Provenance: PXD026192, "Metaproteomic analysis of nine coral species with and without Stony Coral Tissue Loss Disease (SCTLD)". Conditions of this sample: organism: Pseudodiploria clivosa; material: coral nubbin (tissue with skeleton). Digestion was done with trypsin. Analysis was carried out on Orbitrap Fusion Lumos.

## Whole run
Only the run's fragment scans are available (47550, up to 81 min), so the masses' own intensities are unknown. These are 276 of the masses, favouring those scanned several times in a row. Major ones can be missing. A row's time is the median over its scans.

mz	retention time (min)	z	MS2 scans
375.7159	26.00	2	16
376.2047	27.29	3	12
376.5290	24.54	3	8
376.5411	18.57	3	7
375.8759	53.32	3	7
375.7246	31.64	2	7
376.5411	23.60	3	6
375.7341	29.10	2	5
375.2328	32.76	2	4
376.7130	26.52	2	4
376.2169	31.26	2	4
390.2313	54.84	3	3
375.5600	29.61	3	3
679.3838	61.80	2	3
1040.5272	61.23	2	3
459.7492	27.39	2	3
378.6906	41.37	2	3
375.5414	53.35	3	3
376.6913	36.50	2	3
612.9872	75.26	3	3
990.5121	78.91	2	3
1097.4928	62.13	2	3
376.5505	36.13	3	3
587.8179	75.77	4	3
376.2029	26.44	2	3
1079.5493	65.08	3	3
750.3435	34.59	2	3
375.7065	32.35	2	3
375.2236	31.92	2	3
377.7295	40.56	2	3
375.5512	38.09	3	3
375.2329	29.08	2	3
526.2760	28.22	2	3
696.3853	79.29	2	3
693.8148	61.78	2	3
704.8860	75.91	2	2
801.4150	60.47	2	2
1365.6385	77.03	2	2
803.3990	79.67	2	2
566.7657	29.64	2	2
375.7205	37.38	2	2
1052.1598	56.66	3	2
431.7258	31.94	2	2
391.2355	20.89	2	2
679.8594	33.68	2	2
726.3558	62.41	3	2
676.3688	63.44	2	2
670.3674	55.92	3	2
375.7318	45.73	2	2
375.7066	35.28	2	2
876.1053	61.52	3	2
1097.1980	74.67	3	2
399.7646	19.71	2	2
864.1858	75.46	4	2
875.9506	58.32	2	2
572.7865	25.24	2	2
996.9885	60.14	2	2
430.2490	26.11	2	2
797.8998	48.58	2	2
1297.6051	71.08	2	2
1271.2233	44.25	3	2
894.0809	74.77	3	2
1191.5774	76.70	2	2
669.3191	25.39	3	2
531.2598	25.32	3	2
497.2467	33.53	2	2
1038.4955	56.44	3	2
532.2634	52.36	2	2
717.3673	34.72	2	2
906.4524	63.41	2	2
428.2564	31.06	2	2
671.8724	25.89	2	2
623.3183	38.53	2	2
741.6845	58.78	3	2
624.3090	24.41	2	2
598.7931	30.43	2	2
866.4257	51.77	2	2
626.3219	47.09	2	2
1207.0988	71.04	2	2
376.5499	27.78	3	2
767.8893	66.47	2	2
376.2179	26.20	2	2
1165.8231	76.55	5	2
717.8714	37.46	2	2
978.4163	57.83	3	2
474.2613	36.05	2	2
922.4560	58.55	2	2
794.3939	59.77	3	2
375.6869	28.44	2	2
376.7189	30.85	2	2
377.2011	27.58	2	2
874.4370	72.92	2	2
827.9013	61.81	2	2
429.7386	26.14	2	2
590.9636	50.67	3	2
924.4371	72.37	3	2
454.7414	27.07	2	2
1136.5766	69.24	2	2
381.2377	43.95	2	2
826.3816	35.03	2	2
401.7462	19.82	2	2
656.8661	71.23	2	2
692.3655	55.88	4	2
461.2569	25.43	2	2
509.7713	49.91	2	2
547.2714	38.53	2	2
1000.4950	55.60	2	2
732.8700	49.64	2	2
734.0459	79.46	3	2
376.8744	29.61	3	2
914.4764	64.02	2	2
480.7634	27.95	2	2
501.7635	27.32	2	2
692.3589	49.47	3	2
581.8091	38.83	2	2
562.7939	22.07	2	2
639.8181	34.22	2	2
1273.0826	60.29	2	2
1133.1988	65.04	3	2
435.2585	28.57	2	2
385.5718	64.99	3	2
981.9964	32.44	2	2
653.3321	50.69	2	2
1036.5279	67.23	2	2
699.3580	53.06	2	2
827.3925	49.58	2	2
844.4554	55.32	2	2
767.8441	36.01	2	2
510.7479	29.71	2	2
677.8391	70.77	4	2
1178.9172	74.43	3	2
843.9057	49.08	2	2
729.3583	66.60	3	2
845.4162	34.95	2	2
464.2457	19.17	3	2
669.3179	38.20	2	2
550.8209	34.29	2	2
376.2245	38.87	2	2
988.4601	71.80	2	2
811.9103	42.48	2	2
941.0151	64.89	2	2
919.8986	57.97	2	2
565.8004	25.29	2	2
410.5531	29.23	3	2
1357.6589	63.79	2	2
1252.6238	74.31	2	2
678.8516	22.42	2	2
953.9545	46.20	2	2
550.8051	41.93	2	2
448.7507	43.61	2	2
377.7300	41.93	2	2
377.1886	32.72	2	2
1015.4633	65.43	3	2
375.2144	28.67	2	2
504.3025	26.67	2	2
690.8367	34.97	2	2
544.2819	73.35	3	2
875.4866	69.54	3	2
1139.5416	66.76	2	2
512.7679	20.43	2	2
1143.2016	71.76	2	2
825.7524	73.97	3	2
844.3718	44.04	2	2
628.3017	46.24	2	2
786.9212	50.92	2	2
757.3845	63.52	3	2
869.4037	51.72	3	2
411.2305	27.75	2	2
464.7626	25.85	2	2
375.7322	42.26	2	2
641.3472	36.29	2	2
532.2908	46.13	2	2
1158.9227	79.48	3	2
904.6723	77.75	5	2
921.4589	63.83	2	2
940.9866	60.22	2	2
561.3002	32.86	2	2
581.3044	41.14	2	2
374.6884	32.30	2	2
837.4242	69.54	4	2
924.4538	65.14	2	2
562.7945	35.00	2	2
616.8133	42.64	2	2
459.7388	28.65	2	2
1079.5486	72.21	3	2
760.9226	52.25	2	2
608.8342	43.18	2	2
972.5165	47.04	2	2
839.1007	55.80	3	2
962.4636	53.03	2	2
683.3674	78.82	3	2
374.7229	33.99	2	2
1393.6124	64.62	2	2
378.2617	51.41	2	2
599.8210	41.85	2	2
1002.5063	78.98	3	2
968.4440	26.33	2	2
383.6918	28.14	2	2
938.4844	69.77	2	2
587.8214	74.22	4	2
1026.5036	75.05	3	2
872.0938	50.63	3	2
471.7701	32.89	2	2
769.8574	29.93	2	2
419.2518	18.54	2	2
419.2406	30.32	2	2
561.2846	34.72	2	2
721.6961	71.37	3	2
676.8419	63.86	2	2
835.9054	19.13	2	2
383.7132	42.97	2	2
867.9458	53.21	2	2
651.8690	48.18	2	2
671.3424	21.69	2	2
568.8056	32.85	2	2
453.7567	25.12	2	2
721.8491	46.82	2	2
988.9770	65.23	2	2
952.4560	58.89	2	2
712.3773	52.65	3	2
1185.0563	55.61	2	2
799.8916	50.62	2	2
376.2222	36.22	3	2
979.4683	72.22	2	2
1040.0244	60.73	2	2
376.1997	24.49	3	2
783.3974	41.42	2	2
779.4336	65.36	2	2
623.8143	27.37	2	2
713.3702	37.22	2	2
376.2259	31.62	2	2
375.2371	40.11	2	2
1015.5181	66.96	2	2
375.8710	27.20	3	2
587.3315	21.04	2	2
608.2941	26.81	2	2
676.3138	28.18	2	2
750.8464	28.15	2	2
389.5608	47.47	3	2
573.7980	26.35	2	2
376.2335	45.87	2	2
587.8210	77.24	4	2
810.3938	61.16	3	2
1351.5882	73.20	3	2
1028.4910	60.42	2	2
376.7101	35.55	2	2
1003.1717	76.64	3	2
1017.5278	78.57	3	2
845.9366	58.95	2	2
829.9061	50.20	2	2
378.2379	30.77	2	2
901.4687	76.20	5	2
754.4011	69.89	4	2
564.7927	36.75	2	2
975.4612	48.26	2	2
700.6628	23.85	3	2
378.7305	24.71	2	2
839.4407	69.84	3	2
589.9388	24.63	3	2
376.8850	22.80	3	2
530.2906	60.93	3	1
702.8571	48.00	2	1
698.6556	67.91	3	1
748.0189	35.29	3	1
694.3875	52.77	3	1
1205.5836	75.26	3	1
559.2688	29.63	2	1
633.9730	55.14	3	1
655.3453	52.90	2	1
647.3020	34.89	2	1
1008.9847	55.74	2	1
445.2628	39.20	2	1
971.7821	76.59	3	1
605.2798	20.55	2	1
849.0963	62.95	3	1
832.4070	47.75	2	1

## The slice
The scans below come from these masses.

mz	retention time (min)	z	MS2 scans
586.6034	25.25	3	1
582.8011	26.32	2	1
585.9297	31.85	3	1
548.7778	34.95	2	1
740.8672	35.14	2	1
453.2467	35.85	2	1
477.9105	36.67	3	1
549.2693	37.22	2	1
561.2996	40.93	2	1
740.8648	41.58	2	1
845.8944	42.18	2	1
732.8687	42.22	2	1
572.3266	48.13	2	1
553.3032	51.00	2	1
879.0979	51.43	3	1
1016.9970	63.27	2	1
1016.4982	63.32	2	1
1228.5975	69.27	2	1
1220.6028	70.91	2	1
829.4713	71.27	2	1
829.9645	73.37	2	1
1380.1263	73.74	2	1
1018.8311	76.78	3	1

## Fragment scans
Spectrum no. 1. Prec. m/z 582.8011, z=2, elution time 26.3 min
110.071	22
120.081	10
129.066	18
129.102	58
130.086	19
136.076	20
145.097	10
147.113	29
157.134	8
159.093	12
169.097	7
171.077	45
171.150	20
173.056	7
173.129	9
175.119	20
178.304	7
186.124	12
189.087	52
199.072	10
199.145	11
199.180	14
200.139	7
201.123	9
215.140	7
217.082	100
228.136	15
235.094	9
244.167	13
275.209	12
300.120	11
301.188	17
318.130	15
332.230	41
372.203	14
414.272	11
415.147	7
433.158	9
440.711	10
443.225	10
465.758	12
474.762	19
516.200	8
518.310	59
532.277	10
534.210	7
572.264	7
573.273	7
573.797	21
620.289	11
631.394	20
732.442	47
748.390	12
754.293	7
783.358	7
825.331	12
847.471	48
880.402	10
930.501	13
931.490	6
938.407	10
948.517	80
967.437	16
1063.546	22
Peptide call: TN(+0.98)TDTIWGKK (confidence 0.99)
Fragment assignments: 129.102 is y1-H2O | 130.086 is y1-NH3 | 147.113 is y1 | 159.093 is imm(W) | 186.124 is internal-GK | 189.087 is a2 | 199.072 is b2-H2O | 215.140 is internal-TI | 217.082 is b2 | 275.209 is y2 | 300.120 is b3-H2O | 318.130 is b3 | 332.230 is y3 | 372.203 is internal-WGK | 415.147 is b4-H2O | 433.158 is b4 | 465.758 is y8-H2O++ | 474.762 is y8++ | 516.200 is b5-H2O | 518.310 is y4 | 532.277 is y9++ | 534.210 is b5 | 573.797 is p-H2O++ | 631.394 is y5 | 732.442 is y6 | 847.471 is y7 | 930.501 is y8-H2O | 931.490 is y8-NH3 | 948.517 is y8 | 1063.546 is y9

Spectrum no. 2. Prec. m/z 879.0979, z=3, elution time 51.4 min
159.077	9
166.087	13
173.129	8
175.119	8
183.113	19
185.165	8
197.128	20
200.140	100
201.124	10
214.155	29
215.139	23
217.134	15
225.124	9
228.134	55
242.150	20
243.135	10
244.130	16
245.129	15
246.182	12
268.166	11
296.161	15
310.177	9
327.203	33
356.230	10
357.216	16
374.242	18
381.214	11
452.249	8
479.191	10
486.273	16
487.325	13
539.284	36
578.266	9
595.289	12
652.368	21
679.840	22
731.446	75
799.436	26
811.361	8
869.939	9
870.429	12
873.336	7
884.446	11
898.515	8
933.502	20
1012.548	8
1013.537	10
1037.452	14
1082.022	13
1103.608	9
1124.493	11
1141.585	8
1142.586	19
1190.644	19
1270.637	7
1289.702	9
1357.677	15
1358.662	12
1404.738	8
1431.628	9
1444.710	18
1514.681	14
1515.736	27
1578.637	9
Peptide call: NLVM(+15.99)SGYSPEHDVSGISDPFIQVK (confidence 0.99)
Fragment assignments: 200.140 is a2 | 228.134 is b2 | 244.130 is internal-VSG | 246.182 is y2 | 310.177 is b3-NH3 | 327.203 is b3 | 356.230 is y3-H2O | 357.216 is y3-NH3 | 374.242 is y3 | 479.191 is internal-PEHD | 486.273 is internal-PFIQ | 487.325 is y4 | 731.446 is y6 | 884.446 is y16++ | 933.502 is y8 | 1103.608 is y10 | 1190.644 is y11 | 1289.702 is y12 | 1404.738 is y13 | 1514.681 is b14-H2O

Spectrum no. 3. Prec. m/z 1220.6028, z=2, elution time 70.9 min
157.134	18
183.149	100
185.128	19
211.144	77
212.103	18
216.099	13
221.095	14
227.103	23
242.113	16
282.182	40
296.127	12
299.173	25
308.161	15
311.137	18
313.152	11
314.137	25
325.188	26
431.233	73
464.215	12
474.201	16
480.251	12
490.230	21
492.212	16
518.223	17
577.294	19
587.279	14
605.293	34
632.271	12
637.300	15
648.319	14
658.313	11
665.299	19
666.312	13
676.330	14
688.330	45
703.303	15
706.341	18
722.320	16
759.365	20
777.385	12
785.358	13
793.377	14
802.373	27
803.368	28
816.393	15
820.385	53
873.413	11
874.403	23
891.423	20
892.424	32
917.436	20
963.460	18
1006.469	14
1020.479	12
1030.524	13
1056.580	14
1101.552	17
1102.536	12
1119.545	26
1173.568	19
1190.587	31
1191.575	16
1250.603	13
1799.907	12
Peptide call: AINPESGFFGVAPGSSYLTNPIAM (confidence 0.90)
Fragment assignments: 157.134 is a2 | 185.128 is b2 | 221.095 is y2 | 242.113 is internal-PGS | 282.182 is internal-PIA | 296.127 is internal-PES-H2O | 299.173 is b3 | 313.152 is internal-TNP | 314.137 is internal-PES | 325.188 is internal-INP | 431.233 is y4 | 492.212 is internal-PGSSY | 518.223 is internal-PESGF | 605.293 is internal-PGSSYL | 665.299 is internal-PESGFF | 816.393 is b8 | 963.460 is b9 | 1020.479 is b10 | 1101.552 is b11-H2O | 1119.545 is b11 | 1173.568 is b12-NH3 | 1190.587 is b12 | 1250.603 is y12

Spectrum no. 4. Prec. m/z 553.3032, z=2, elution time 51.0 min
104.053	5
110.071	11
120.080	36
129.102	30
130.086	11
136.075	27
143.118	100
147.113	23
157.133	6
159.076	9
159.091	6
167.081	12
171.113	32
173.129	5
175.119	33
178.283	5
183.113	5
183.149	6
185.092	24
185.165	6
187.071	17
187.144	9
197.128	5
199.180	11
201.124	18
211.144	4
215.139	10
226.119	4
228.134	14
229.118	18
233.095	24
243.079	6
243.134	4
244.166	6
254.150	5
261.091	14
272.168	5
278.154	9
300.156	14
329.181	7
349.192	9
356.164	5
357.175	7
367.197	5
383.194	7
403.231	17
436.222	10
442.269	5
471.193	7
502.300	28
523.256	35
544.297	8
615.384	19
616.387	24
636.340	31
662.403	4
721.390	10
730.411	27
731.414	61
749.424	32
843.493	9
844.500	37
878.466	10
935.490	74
Peptide call: unassigned

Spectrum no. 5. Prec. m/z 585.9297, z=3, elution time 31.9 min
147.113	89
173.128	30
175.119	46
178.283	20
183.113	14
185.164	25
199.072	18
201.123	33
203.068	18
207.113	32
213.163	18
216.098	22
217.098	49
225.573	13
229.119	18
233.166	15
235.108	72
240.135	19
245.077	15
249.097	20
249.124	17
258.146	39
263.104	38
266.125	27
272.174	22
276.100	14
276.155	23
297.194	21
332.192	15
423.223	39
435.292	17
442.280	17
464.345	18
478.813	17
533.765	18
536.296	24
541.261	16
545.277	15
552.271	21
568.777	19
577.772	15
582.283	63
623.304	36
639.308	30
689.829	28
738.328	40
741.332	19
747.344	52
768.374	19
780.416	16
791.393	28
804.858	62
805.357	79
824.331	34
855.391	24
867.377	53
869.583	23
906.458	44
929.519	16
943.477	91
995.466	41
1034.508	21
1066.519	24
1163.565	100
Peptide call: FDDTNPAKEN(+0.98)AEFEK (confidence 0.99)
Fragment assignments: 147.113 is y1 | 216.098 is internal-TN | 235.108 is a2 | 245.077 is internal-EN(+0.98) | 258.146 is y2-H2O | 263.104 is b2 | 276.155 is y2 | 297.194 is internal-PAK | 423.223 is y3 | 533.765 is y9++ | 541.261 is internal-PAKEN(+0.98) | 552.271 is y4 | 582.283 is y10++ | 623.304 is y5 | 639.308 is y11++ | 689.829 is y12++ | 738.328 is y6 | 747.344 is y13++ | 804.858 is y14++ | 805.357 is y14++ isotope | 867.377 is y7 | 995.466 is y8 | 1066.519 is y9 | 1163.565 is y10

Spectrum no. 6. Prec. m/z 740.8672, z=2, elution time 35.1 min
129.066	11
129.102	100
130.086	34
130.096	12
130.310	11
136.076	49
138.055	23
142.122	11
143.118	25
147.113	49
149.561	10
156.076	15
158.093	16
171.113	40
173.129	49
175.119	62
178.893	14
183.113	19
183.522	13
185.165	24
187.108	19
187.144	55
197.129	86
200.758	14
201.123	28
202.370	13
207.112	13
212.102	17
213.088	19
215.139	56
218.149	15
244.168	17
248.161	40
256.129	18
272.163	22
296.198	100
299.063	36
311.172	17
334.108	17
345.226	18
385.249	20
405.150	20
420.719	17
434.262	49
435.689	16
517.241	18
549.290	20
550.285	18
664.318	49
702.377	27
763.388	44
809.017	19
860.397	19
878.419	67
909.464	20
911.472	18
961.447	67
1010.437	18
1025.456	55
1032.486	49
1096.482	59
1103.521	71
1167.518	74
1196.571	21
Peptide call: LTVAAM(+15.99)N(+0.98)VN(+0.98)DSVTK (confidence 0.99)
Fragment assignments: 129.102 is y1-H2O | 130.086 is y1-NH3 | 143.118 is internal-VA-CO | 147.113 is y1 | 171.113 is internal-VA | 173.129 is internal-TV-CO | 183.113 is internal-TV-H2O | 187.108 is internal-SV | 187.144 is a2 | 197.129 is b2-H2O | 201.123 is internal-TV | 215.139 is b2 | 248.161 is y2 | 272.163 is internal-TVA | 296.198 is b3-H2O | 334.108 is internal-AM(+15.99)N(+0.98) | 385.249 is b4 | 434.262 is y4 | 549.290 is y5 | 664.318 is y6 | 763.388 is y7 | 860.397 is y8-H2O | 878.419 is y8 | 961.447 is y9-CH4SO | 1025.456 is y9 | 1032.486 is y10-CH4SO | 1096.482 is y10 | 1103.521 is y11-CH4SO | 1167.518 is y11

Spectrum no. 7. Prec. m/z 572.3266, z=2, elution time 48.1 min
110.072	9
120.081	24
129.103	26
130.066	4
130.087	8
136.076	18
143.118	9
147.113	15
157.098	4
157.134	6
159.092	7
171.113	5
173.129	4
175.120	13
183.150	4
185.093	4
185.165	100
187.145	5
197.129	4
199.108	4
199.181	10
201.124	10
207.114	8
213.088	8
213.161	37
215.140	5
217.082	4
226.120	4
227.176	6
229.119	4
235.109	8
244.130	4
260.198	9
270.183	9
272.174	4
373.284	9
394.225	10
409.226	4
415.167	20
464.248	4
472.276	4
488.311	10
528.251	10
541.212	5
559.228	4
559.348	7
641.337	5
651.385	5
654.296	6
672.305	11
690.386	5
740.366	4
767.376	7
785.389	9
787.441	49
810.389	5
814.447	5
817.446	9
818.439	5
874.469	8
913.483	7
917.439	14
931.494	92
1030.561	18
Peptide call: IVGSPMADLLK (confidence 0.99)
Fragment assignments: 129.103 is y1-H2O | 130.087 is y1-NH3 | 147.113 is y1 | 157.098 is internal-VG | 185.093 is internal-SP | 185.165 is a2 | 199.181 is internal-LL-CO | 201.124 is internal-DL-CO | 213.161 is b2 | 226.120 is internal-VGS-H2O | 227.176 is internal-LL | 229.119 is internal-DL | 244.130 is internal-VGS | 260.198 is y2 | 270.183 is b3 | 373.284 is y3 | 394.225 is y7++ | 415.167 is internal-PMAD | 488.311 is y4 | 528.251 is internal-PMADL | 559.348 is y5 | 641.337 is internal-PMADLL | 690.386 is y6 | 787.441 is y7 | 874.469 is y8 | 913.483 is y9-H2O | 931.494 is y9 | 1030.561 is y10

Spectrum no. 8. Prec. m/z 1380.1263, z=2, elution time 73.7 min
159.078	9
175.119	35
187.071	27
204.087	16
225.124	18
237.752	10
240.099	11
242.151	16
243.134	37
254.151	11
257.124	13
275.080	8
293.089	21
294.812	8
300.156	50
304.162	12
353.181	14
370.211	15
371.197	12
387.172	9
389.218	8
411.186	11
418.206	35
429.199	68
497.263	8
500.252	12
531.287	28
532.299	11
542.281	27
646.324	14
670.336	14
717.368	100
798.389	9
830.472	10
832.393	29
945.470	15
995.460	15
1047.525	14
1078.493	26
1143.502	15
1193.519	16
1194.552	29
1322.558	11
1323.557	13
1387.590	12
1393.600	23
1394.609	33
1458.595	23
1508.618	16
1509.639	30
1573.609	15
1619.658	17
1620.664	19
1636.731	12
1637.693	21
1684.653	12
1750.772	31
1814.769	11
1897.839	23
Peptide call: DSLELQQFIQDAEDMYDWLNER picked at isotope +1 (confidence 0.90)
Fragment assignments: 175.119 is y1 | 304.162 is y2 | 370.211 is internal-LQQ | 389.218 is internal-QFI | 418.206 is y3 | 531.287 is y4 | 717.368 is y5 | 832.393 is y6 | 995.460 is y7

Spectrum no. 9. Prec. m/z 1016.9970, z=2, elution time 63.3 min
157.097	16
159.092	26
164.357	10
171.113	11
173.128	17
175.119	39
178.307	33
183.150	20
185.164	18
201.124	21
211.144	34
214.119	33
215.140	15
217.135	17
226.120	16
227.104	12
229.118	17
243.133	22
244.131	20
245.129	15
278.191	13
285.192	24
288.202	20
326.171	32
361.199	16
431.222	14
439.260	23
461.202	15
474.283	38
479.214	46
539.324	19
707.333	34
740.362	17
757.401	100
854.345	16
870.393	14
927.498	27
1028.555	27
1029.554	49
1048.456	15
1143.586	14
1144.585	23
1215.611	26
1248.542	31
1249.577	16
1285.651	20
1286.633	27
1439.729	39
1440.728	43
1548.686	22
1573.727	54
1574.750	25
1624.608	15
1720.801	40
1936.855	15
Peptide call: GVGVFGN(+0.98)DAADTGIPADIWR picked at isotope +1 (confidence 0.85) / GVGVFGNDAADTGIPADIWR picked at isotope +2 (confidence 0.05)
A deamidated peptide is hard to tell from a heavier isotope of the unmodified one.
Fragment assignments (best match): 157.097 is b2 | 159.092 is imm(W) | 175.119 is y1 | 214.119 is b3 | 361.199 is y2 | 474.283 is y3 | 757.401 is y6 | 927.498 is y8 | 1028.555 is y9 | 1029.554 is y9 isotope | 1143.586 is y10 | 1144.585 is y10 isotope | 1285.651 is y12

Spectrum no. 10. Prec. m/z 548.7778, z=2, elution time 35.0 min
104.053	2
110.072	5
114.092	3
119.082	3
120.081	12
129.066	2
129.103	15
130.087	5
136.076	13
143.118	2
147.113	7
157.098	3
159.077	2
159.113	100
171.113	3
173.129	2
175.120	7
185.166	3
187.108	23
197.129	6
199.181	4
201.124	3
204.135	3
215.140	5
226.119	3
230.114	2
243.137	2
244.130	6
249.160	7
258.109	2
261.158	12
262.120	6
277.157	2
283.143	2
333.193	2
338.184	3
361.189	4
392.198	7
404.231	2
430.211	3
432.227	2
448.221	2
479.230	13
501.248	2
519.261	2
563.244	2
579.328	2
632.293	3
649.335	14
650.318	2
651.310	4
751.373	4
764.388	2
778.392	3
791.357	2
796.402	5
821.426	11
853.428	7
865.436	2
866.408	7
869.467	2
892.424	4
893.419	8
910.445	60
Peptide call: SVGGFVASMNK (confidence 0.98)
Fragment assignments: 104.053 is imm(M) | 120.081 is imm(F) | 129.103 is y1-H2O | 130.087 is y1-NH3 | 143.118 is internal-VA-CO | 147.113 is y1 | 157.098 is internal-VG | 159.077 is internal-AS | 159.113 is a2 | 171.113 is internal-VA | 187.108 is b2 | 226.119 is b3-H2O | 244.130 is b3 | 261.158 is y2 | 262.120 is internal-GGF | 283.143 is b4-H2O | 361.189 is internal-VGGF | 392.198 is y3 | 430.211 is b5-H2O | 448.221 is b5 | 479.230 is y4 | 649.335 is y6 | 778.392 is y7-H2O | 796.402 is y7 | 853.428 is y8 | 893.419 is y9-NH3 | 910.445 is y9

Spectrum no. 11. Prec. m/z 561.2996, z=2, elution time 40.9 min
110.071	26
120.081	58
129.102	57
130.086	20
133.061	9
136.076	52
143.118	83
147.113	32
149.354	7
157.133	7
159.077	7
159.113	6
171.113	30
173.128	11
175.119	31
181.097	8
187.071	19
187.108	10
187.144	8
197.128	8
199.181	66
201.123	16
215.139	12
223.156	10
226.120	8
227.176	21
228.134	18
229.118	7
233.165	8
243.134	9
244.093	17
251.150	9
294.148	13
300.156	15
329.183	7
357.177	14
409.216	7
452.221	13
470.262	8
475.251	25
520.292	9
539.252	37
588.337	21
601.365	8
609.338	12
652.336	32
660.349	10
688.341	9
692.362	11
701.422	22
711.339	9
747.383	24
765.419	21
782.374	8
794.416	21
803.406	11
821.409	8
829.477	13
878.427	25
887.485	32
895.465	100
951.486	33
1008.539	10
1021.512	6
Peptide call: unidentified

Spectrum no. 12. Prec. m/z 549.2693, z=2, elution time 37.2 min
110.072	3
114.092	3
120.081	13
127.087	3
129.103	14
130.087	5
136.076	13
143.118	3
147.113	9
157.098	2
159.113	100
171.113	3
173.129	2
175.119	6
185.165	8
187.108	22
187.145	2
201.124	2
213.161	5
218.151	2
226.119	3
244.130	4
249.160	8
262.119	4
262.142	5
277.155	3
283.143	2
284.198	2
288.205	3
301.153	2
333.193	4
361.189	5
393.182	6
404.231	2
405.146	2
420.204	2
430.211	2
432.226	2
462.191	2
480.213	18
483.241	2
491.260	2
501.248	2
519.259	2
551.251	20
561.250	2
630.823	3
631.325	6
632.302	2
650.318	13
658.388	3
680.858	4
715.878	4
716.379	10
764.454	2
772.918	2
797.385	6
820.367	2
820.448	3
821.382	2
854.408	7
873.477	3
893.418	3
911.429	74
Against scan 10, this peptide measures about 0.98 Da heavier. The peaks in common include scan 10's b2, b3 and y1. Moved by the same mass: that scan's y2 to 262.142, y3 to 393.182, y4 to 480.213, y6 to 650.318, y7 to 797.385.
Peptide call: SVGGFVASMN(+0.98)K (confidence 0.99)
Fragment assignments: 120.081 is imm(F) | 129.103 is y1-H2O | 130.087 is y1-NH3 | 143.118 is internal-VA-CO | 147.113 is y1 | 157.098 is internal-VG | 159.113 is a2 | 171.113 is internal-VA | 187.108 is b2 | 226.119 is b3-H2O | 244.130 is b3 | 262.119 is internal-GGF | 262.142 is y2 | 283.143 is b4-H2O | 301.153 is b4 | 361.189 is internal-VGGF | 393.182 is y3 | 405.146 is internal-ASMN(+0.98) | 430.211 is b5-H2O | 480.213 is y4 | 551.251 is y5 | 632.302 is y6-H2O | 650.318 is y6 | 797.385 is y7 | 854.408 is y8 | 893.418 is y9-H2O | 911.429 is y9

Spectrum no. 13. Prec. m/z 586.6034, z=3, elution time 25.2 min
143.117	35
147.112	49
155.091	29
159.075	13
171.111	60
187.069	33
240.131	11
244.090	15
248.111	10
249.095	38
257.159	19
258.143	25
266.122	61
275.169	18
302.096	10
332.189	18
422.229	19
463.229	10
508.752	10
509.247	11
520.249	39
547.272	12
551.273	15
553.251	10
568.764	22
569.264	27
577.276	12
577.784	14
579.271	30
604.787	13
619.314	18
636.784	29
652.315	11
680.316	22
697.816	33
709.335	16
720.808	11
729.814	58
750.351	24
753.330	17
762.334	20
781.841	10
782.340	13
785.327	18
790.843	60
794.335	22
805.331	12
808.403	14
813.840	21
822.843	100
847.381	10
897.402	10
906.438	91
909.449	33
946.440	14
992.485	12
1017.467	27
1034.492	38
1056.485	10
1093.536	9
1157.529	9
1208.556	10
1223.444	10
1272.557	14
Peptide call: LGEGEN(+0.98)TM(+15.99)TKEEFQK (confidence 0.99)
Fragment assignments: 143.117 is a2 | 147.112 is y1 | 159.075 is internal-GE-CO | 171.111 is b2 | 187.069 is internal-GE | 244.090 is internal-GEG | 257.159 is y2-H2O | 258.143 is y2-NH3 | 275.169 is y2 | 302.096 is internal-GEN(+0.98) | 422.229 is y3 | 547.272 is y9-CH4SO++ | 551.273 is y4 | 579.271 is y9++ | 604.787 is y10-CH4SO++ | 636.784 is y10++ | 680.316 is y5 | 697.816 is y12-CH4SO++ | 720.808 is y12-H2O++ | 729.814 is y12++ | 762.334 is y13-CH4SO++ | 785.327 is y13-H2O++ | 790.843 is y14-CH4SO++ | 794.335 is y13++ | 808.403 is y6 | 813.840 is y14-H2O++ | 822.843 is y14++ | 909.449 is y7 | 992.485 is y8-CH4SO | 1056.485 is y8 | 1093.536 is y9-CH4SO | 1157.529 is y9 | 1208.556 is y10-CH4SO | 1272.557 is y10

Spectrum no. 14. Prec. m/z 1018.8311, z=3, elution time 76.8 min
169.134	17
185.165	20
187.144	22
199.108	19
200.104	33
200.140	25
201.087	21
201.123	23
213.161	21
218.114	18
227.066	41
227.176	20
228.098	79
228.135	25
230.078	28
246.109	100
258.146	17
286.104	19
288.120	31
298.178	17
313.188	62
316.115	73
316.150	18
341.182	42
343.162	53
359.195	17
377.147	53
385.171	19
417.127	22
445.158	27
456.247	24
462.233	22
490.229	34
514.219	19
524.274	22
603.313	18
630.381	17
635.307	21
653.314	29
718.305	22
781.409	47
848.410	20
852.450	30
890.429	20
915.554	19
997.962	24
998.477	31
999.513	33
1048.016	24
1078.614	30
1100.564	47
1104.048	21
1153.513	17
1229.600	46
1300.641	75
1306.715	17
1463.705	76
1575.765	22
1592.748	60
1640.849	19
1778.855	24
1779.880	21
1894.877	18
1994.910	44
Peptide call: no confident match

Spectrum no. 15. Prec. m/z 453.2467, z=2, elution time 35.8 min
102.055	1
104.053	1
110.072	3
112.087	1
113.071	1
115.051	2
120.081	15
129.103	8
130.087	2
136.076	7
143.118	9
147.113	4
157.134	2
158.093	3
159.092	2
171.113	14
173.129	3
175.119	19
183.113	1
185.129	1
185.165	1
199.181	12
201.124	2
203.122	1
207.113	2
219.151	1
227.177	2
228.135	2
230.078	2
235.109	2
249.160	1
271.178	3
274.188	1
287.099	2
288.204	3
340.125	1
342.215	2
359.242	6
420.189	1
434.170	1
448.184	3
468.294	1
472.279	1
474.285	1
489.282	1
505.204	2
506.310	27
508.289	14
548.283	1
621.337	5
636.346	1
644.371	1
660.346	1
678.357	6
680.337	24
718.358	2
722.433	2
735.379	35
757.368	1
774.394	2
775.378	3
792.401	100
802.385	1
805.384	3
Peptide call: LGGGN(+0.98)FAIR (confidence 0.99)
Fragment assignments: 112.087 is imm(R-NH3) | 115.051 is internal-GG | 120.081 is imm(F) | 143.118 is a2 | 157.134 is internal-AI-CO | 158.093 is y1-NH3 | 171.113 is b2 | 175.119 is y1 | 185.129 is internal-AI | 228.135 is b3 | 230.078 is internal-GGN(+0.98) | 271.178 is y2-NH3 | 287.099 is internal-GGGN(+0.98) | 288.204 is y2 | 342.215 is y3-NH3 | 359.242 is y3 | 489.282 is y4-NH3 | 506.310 is y4 | 621.337 is y5 | 678.357 is y6 | 718.358 is y7-NH3 | 735.379 is y7 | 775.378 is y8-NH3 | 792.401 is y8

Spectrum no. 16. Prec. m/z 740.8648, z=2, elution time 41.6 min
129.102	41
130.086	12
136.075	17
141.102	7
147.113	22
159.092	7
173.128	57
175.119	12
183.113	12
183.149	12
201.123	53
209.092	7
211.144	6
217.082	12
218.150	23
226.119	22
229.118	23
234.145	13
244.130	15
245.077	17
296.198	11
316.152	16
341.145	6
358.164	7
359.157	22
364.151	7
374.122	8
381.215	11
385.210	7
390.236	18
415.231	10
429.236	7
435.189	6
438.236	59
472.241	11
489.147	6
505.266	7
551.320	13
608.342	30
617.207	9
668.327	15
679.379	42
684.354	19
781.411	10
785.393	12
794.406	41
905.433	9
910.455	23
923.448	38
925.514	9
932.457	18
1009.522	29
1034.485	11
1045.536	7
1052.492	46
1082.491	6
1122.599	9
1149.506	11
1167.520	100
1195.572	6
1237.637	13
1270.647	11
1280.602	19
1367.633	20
Peptide call: LSIN(+0.98)EEN(+0.98)AGIGYAK (confidence 0.99)
Fragment assignments: 129.102 is y1-H2O | 130.086 is y1-NH3 | 136.075 is imm(Y) | 147.113 is y1 | 173.128 is a2 | 183.113 is b2-H2O | 201.123 is b2 | 217.082 is internal-N(+0.98)E-CO | 218.150 is y2 | 229.118 is internal-IN(+0.98) | 245.077 is internal-N(+0.98)E | 296.198 is b3-H2O | 316.152 is internal-SIN(+0.98) | 358.164 is internal-IN(+0.98)E | 374.122 is internal-N(+0.98)EE | 381.215 is y3 | 429.236 is b4 | 438.236 is y4 | 489.147 is internal-N(+0.98)EEN(+0.98) | 551.320 is y5 | 608.342 is y6 | 679.379 is y7 | 794.406 is y8 | 905.433 is y9-H2O | 923.448 is y9 | 1034.485 is y10-H2O | 1052.492 is y10 | 1149.506 is y11-H2O | 1167.520 is y11 | 1280.602 is y12 | 1367.633 is y13

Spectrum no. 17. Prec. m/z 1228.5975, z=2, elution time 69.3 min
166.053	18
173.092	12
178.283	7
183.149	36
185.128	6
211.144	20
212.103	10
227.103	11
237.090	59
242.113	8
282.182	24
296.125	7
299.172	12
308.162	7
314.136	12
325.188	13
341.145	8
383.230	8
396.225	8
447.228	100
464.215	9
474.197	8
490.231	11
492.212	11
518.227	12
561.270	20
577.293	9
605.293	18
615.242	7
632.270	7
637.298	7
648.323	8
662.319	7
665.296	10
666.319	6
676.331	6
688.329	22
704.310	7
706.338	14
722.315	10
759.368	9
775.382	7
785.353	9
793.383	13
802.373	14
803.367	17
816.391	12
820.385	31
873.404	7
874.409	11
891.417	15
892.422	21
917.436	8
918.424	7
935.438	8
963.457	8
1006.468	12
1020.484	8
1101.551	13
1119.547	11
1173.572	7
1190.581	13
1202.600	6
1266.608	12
Against scan 3, the neutral mass is about 15.99 Da heavier. The peaks in common include scan 3's b2, b3, b8, b9, b10, b11 and b12. Moved by the same mass: that scan's y2 to 237.090, y4 to 447.228, y12 to 1266.608.
Peptide call: AINPESGFFGVAPGSSYLTNPIAM(+15.99) (confidence 0.99)
Fragment assignments: 166.053 is y1 | 173.092 is y2-CH4SO | 185.128 is b2 | 237.090 is y2 | 242.113 is internal-PGS | 282.182 is internal-PIA | 296.125 is internal-PES-H2O | 299.172 is b3 | 314.136 is internal-PES | 325.188 is internal-INP | 341.145 is internal-NPE | 383.230 is y4-CH4SO | 396.225 is b4 | 447.228 is y4 | 492.212 is internal-PGSSY | 518.227 is internal-PESGF | 561.270 is y5 | 605.293 is internal-PGSSYL | 662.319 is y6 | 665.296 is internal-PESGFF | 816.391 is b8 | 963.457 is b9 | 1020.484 is b10 | 1119.547 is b11 | 1190.581 is b12 | 1202.600 is y12-CH4SO | 1266.608 is y12

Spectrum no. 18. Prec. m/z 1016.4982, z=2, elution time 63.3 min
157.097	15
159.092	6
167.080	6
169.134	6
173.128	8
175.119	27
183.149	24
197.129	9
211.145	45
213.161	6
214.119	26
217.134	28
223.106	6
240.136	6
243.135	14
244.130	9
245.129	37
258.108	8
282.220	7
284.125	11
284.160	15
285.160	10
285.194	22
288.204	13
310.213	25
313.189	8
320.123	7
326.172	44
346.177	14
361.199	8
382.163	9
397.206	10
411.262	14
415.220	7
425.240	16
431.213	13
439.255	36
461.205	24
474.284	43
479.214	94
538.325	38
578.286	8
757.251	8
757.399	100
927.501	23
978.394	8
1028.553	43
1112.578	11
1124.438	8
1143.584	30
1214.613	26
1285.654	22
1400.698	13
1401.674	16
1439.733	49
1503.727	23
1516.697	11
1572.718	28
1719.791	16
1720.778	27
Peptide call: GVGVFGN(+0.98)DAADTGIPADIWR (confidence 0.90)
Fragment assignments: 157.097 is b2 | 159.092 is imm(W) | 175.119 is y1 | 214.119 is b3 | 258.108 is internal-DAA | 284.125 is internal-PAD | 285.194 is a4 | 313.189 is b4 | 320.123 is internal-FGN(+0.98) | 361.199 is y2 | 397.206 is internal-IPAD | 474.284 is y3 | 757.399 is y6 | 927.501 is y8 | 1028.553 is y9 | 1143.584 is y10 | 1214.613 is y11 | 1285.654 is y12 | 1400.698 is y13 | 1572.718 is y15 | 1719.791 is y16

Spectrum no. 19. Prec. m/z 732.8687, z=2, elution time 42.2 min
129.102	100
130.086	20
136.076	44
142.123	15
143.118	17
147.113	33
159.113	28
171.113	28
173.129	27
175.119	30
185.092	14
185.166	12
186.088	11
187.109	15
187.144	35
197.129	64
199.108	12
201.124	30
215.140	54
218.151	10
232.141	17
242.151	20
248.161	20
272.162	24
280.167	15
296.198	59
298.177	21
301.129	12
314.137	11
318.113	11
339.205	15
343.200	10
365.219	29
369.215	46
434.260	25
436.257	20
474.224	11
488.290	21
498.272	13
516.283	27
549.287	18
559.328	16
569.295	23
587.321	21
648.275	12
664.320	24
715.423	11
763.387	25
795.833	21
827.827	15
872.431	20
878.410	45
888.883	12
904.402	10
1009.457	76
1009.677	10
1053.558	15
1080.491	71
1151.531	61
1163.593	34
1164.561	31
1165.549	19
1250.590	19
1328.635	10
Against scan 6, the neutral mass is about 16.00 Da lighter. Shared peaks include that scan's b2, y1, y2, y4, y5, y6, y7 and y8. Moved by the same mass: that scan's y9 to 1009.457, y10 to 1080.491, y11 to 1151.531.
Peptide call: LTVAAMN(+0.98)VN(+0.98)DSVTK (confidence 0.99)
Fragment assignments: 129.102 is y1-H2O | 130.086 is y1-NH3 | 143.118 is internal-VA-CO | 147.113 is y1 | 159.113 is internal-SV-CO | 171.113 is internal-VA | 173.129 is internal-TV-CO | 187.109 is internal-SV | 187.144 is a2 | 197.129 is b2-H2O | 201.124 is internal-TV | 215.140 is b2 | 242.151 is internal-VAA | 248.161 is y2 | 272.162 is internal-TVA | 296.198 is b3-H2O | 318.113 is internal-AMN(+0.98) | 343.200 is internal-TVAA | 434.260 is y4 | 549.287 is y5 | 559.328 is a6 | 587.321 is b6 | 664.320 is y6 | 763.387 is y7 | 878.410 is y8 | 1009.457 is y9 | 1080.491 is y10 | 1151.531 is y11 | 1250.590 is y12

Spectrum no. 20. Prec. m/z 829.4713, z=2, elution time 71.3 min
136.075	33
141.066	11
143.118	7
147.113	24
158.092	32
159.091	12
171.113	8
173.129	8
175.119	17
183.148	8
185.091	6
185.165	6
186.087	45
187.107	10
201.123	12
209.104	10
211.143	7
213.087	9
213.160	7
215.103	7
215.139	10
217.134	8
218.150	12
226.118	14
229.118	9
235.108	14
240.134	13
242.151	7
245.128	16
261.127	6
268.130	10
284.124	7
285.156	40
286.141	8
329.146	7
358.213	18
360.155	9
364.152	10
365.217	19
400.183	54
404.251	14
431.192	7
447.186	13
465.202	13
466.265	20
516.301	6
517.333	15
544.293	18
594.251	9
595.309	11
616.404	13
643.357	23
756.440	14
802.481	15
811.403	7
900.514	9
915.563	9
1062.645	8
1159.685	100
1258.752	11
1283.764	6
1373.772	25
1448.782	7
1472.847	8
Peptide call: NAVDVPFLWVISGIK (confidence 0.99)
Fragment assignments: 143.118 is internal-AV-CO | 147.113 is y1 | 158.092 is a2 | 159.091 is imm(W) | 171.113 is internal-AV | 173.129 is internal-IS-CO | 185.165 is internal-VI-CO | 186.087 is b2 | 187.107 is internal-VD-CO | 201.123 is internal-IS | 213.160 is internal-VI | 215.103 is internal-VD | 217.134 is internal-PF-CO | 245.128 is internal-PF | 268.130 is b3-NH3 | 285.156 is b3 | 286.141 is internal-AVD | 358.213 is internal-PFL | 400.183 is b4 | 404.251 is y4 | 517.333 is y5 | 544.293 is internal-PFLW | 616.404 is y6 | 643.357 is internal-PFLWV | 756.440 is internal-PFLWVI | 802.481 is y7 | 915.563 is y8 | 1062.645 is y9 | 1159.685 is y10 | 1258.752 is y11 | 1373.772 is y12 | 1472.847 is y13

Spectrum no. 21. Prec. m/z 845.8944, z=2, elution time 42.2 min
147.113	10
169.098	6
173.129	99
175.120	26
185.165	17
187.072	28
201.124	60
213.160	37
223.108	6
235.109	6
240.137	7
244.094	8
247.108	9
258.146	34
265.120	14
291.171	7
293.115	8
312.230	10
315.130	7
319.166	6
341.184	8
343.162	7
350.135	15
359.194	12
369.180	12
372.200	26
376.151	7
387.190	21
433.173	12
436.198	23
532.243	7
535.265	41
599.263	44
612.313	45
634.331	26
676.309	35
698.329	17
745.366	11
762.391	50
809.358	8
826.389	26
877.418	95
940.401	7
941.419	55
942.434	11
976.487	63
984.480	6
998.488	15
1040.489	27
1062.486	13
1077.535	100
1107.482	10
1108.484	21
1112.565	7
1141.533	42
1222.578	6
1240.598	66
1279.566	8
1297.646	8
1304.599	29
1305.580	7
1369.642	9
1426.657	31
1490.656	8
Peptide call: SLGEYTVDQVYGGM(+15.99)R (confidence 0.99)
Fragment assignments: 173.129 is a2 | 175.120 is y1 | 201.124 is b2 | 240.137 is b3-H2O | 258.146 is b3 | 343.162 is internal-VDQ | 350.135 is internal-GEY | 359.194 is a4 | 369.180 is b4-H2O | 372.200 is y4-CH4SO | 387.190 is b4 | 436.198 is y4 | 532.243 is b5-H2O | 535.265 is y5-CH4SO | 599.263 is y5 | 634.331 is y6-CH4SO | 698.329 is y6 | 762.391 is y7-CH4SO | 809.358 is y7-NH3 | 826.389 is y7 | 877.418 is y8-CH4SO | 941.419 is y8 | 976.487 is y9-CH4SO | 1040.489 is y9 | 1077.535 is y10-CH4SO | 1141.533 is y10 | 1240.598 is y11-CH4SO | 1304.599 is y11 | 1369.642 is b13 | 1426.657 is y13-CH4SO | 1490.656 is y13

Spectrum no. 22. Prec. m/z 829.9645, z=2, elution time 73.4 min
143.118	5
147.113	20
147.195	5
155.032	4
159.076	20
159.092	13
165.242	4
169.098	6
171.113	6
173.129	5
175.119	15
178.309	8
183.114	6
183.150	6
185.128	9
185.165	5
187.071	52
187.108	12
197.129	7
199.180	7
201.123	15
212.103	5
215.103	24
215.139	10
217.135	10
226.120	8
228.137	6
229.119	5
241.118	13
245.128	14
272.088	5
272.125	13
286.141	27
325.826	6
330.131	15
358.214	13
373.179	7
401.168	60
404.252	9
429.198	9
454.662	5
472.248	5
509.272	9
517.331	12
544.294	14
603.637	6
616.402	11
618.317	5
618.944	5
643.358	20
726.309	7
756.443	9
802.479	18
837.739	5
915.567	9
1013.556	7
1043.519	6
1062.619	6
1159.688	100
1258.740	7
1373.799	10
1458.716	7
Compared with scan 20, this peptide measures about 0.99 Da heavier. Shared peaks include that scan's y4, y5, y6, y7, y8, y10, y11 and y12. Moved by the same mass: scan 20's b2 to 187.071, b3 to 286.141, b4 to 401.168.
Peptide call: N(+0.98)AVDVPFLWVISGIK (confidence 0.98)
Fragment assignments: 143.118 is internal-AV-CO | 147.113 is y1 | 159.076 is a2 | 159.092 is imm(W) | 171.113 is internal-AV | 173.129 is internal-IS-CO | 183.114 is internal-IS-H2O | 187.071 is b2 | 187.108 is internal-VD-CO | 197.129 is internal-VP | 201.123 is internal-IS | 215.103 is internal-VD | 217.135 is internal-PF-CO | 245.128 is internal-PF | 286.141 is b3 | 358.214 is internal-PFL | 401.168 is b4 | 404.252 is y4 | 517.331 is y5 | 544.294 is internal-PFLW | 616.402 is y6 | 643.358 is internal-PFLWV | 756.443 is internal-PFLWVI | 802.479 is y7 | 915.567 is y8 | 1043.519 is b9 | 1062.619 is y9 | 1159.688 is y10 | 1258.740 is y11 | 1373.799 is y12

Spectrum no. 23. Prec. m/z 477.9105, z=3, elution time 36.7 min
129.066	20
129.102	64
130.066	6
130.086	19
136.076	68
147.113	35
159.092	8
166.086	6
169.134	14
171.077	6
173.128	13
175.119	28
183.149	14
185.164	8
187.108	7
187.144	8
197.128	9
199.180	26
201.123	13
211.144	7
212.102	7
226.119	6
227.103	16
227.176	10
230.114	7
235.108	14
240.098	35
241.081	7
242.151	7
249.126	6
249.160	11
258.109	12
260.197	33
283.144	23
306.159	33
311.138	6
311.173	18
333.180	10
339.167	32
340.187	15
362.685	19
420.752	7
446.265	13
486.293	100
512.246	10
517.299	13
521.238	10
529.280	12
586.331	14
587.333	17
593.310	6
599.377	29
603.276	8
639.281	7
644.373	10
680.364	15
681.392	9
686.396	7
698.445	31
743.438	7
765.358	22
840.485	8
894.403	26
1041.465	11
Peptide call: ILYFESEKDMR picked at isotope +1 (confidence 0.90)
Fragment assignments: 136.076 is imm(Y) | 175.119 is y1 | 199.180 is a2 | 227.176 is b2 | 306.159 is y2 | 521.238 is y8++ | 765.358 is y6 | 894.403 is y7 | 1041.465 is y8

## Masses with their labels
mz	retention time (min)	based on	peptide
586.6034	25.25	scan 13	LGEGEN(+0.98)TM(+15.99)TKEEFQK
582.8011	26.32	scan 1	TN(+0.98)TDTIWGKK
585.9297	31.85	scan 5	FDDTNPAKEN(+0.98)AEFEK
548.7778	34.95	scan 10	SVGGFVASMNK
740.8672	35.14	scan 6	LTVAAM(+15.99)N(+0.98)VN(+0.98)DSVTK
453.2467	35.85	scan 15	LGGGN(+0.98)FAIR
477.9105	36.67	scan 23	ILYFESEKDMR picked at isotope +1
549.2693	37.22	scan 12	SVGGFVASMN(+0.98)K
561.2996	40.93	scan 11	not assigned
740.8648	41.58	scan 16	LSIN(+0.98)EEN(+0.98)AGIGYAK
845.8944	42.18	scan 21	SLGEYTVDQVYGGM(+15.99)R
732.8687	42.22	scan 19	LTVAAMN(+0.98)VN(+0.98)DSVTK
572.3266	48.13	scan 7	IVGSPMADLLK
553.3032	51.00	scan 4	not assigned
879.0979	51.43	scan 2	NLVM(+15.99)SGYSPEHDVSGISDPFIQVK
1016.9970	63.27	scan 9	GVGVFGN(+0.98)DAADTGIPADIWR picked at isotope +1
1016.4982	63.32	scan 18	GVGVFGN(+0.98)DAADTGIPADIWR
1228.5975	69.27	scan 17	AINPESGFFGVAPGSSYLTNPIAM(+15.99)
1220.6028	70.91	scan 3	AINPESGFFGVAPGSSYLTNPIAM
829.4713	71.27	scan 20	NAVDVPFLWVISGIK
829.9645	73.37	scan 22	N(+0.98)AVDVPFLWVISGIK
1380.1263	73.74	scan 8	DSLELQQFIQDAEDMYDWLNER picked at isotope +1
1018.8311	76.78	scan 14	not assigned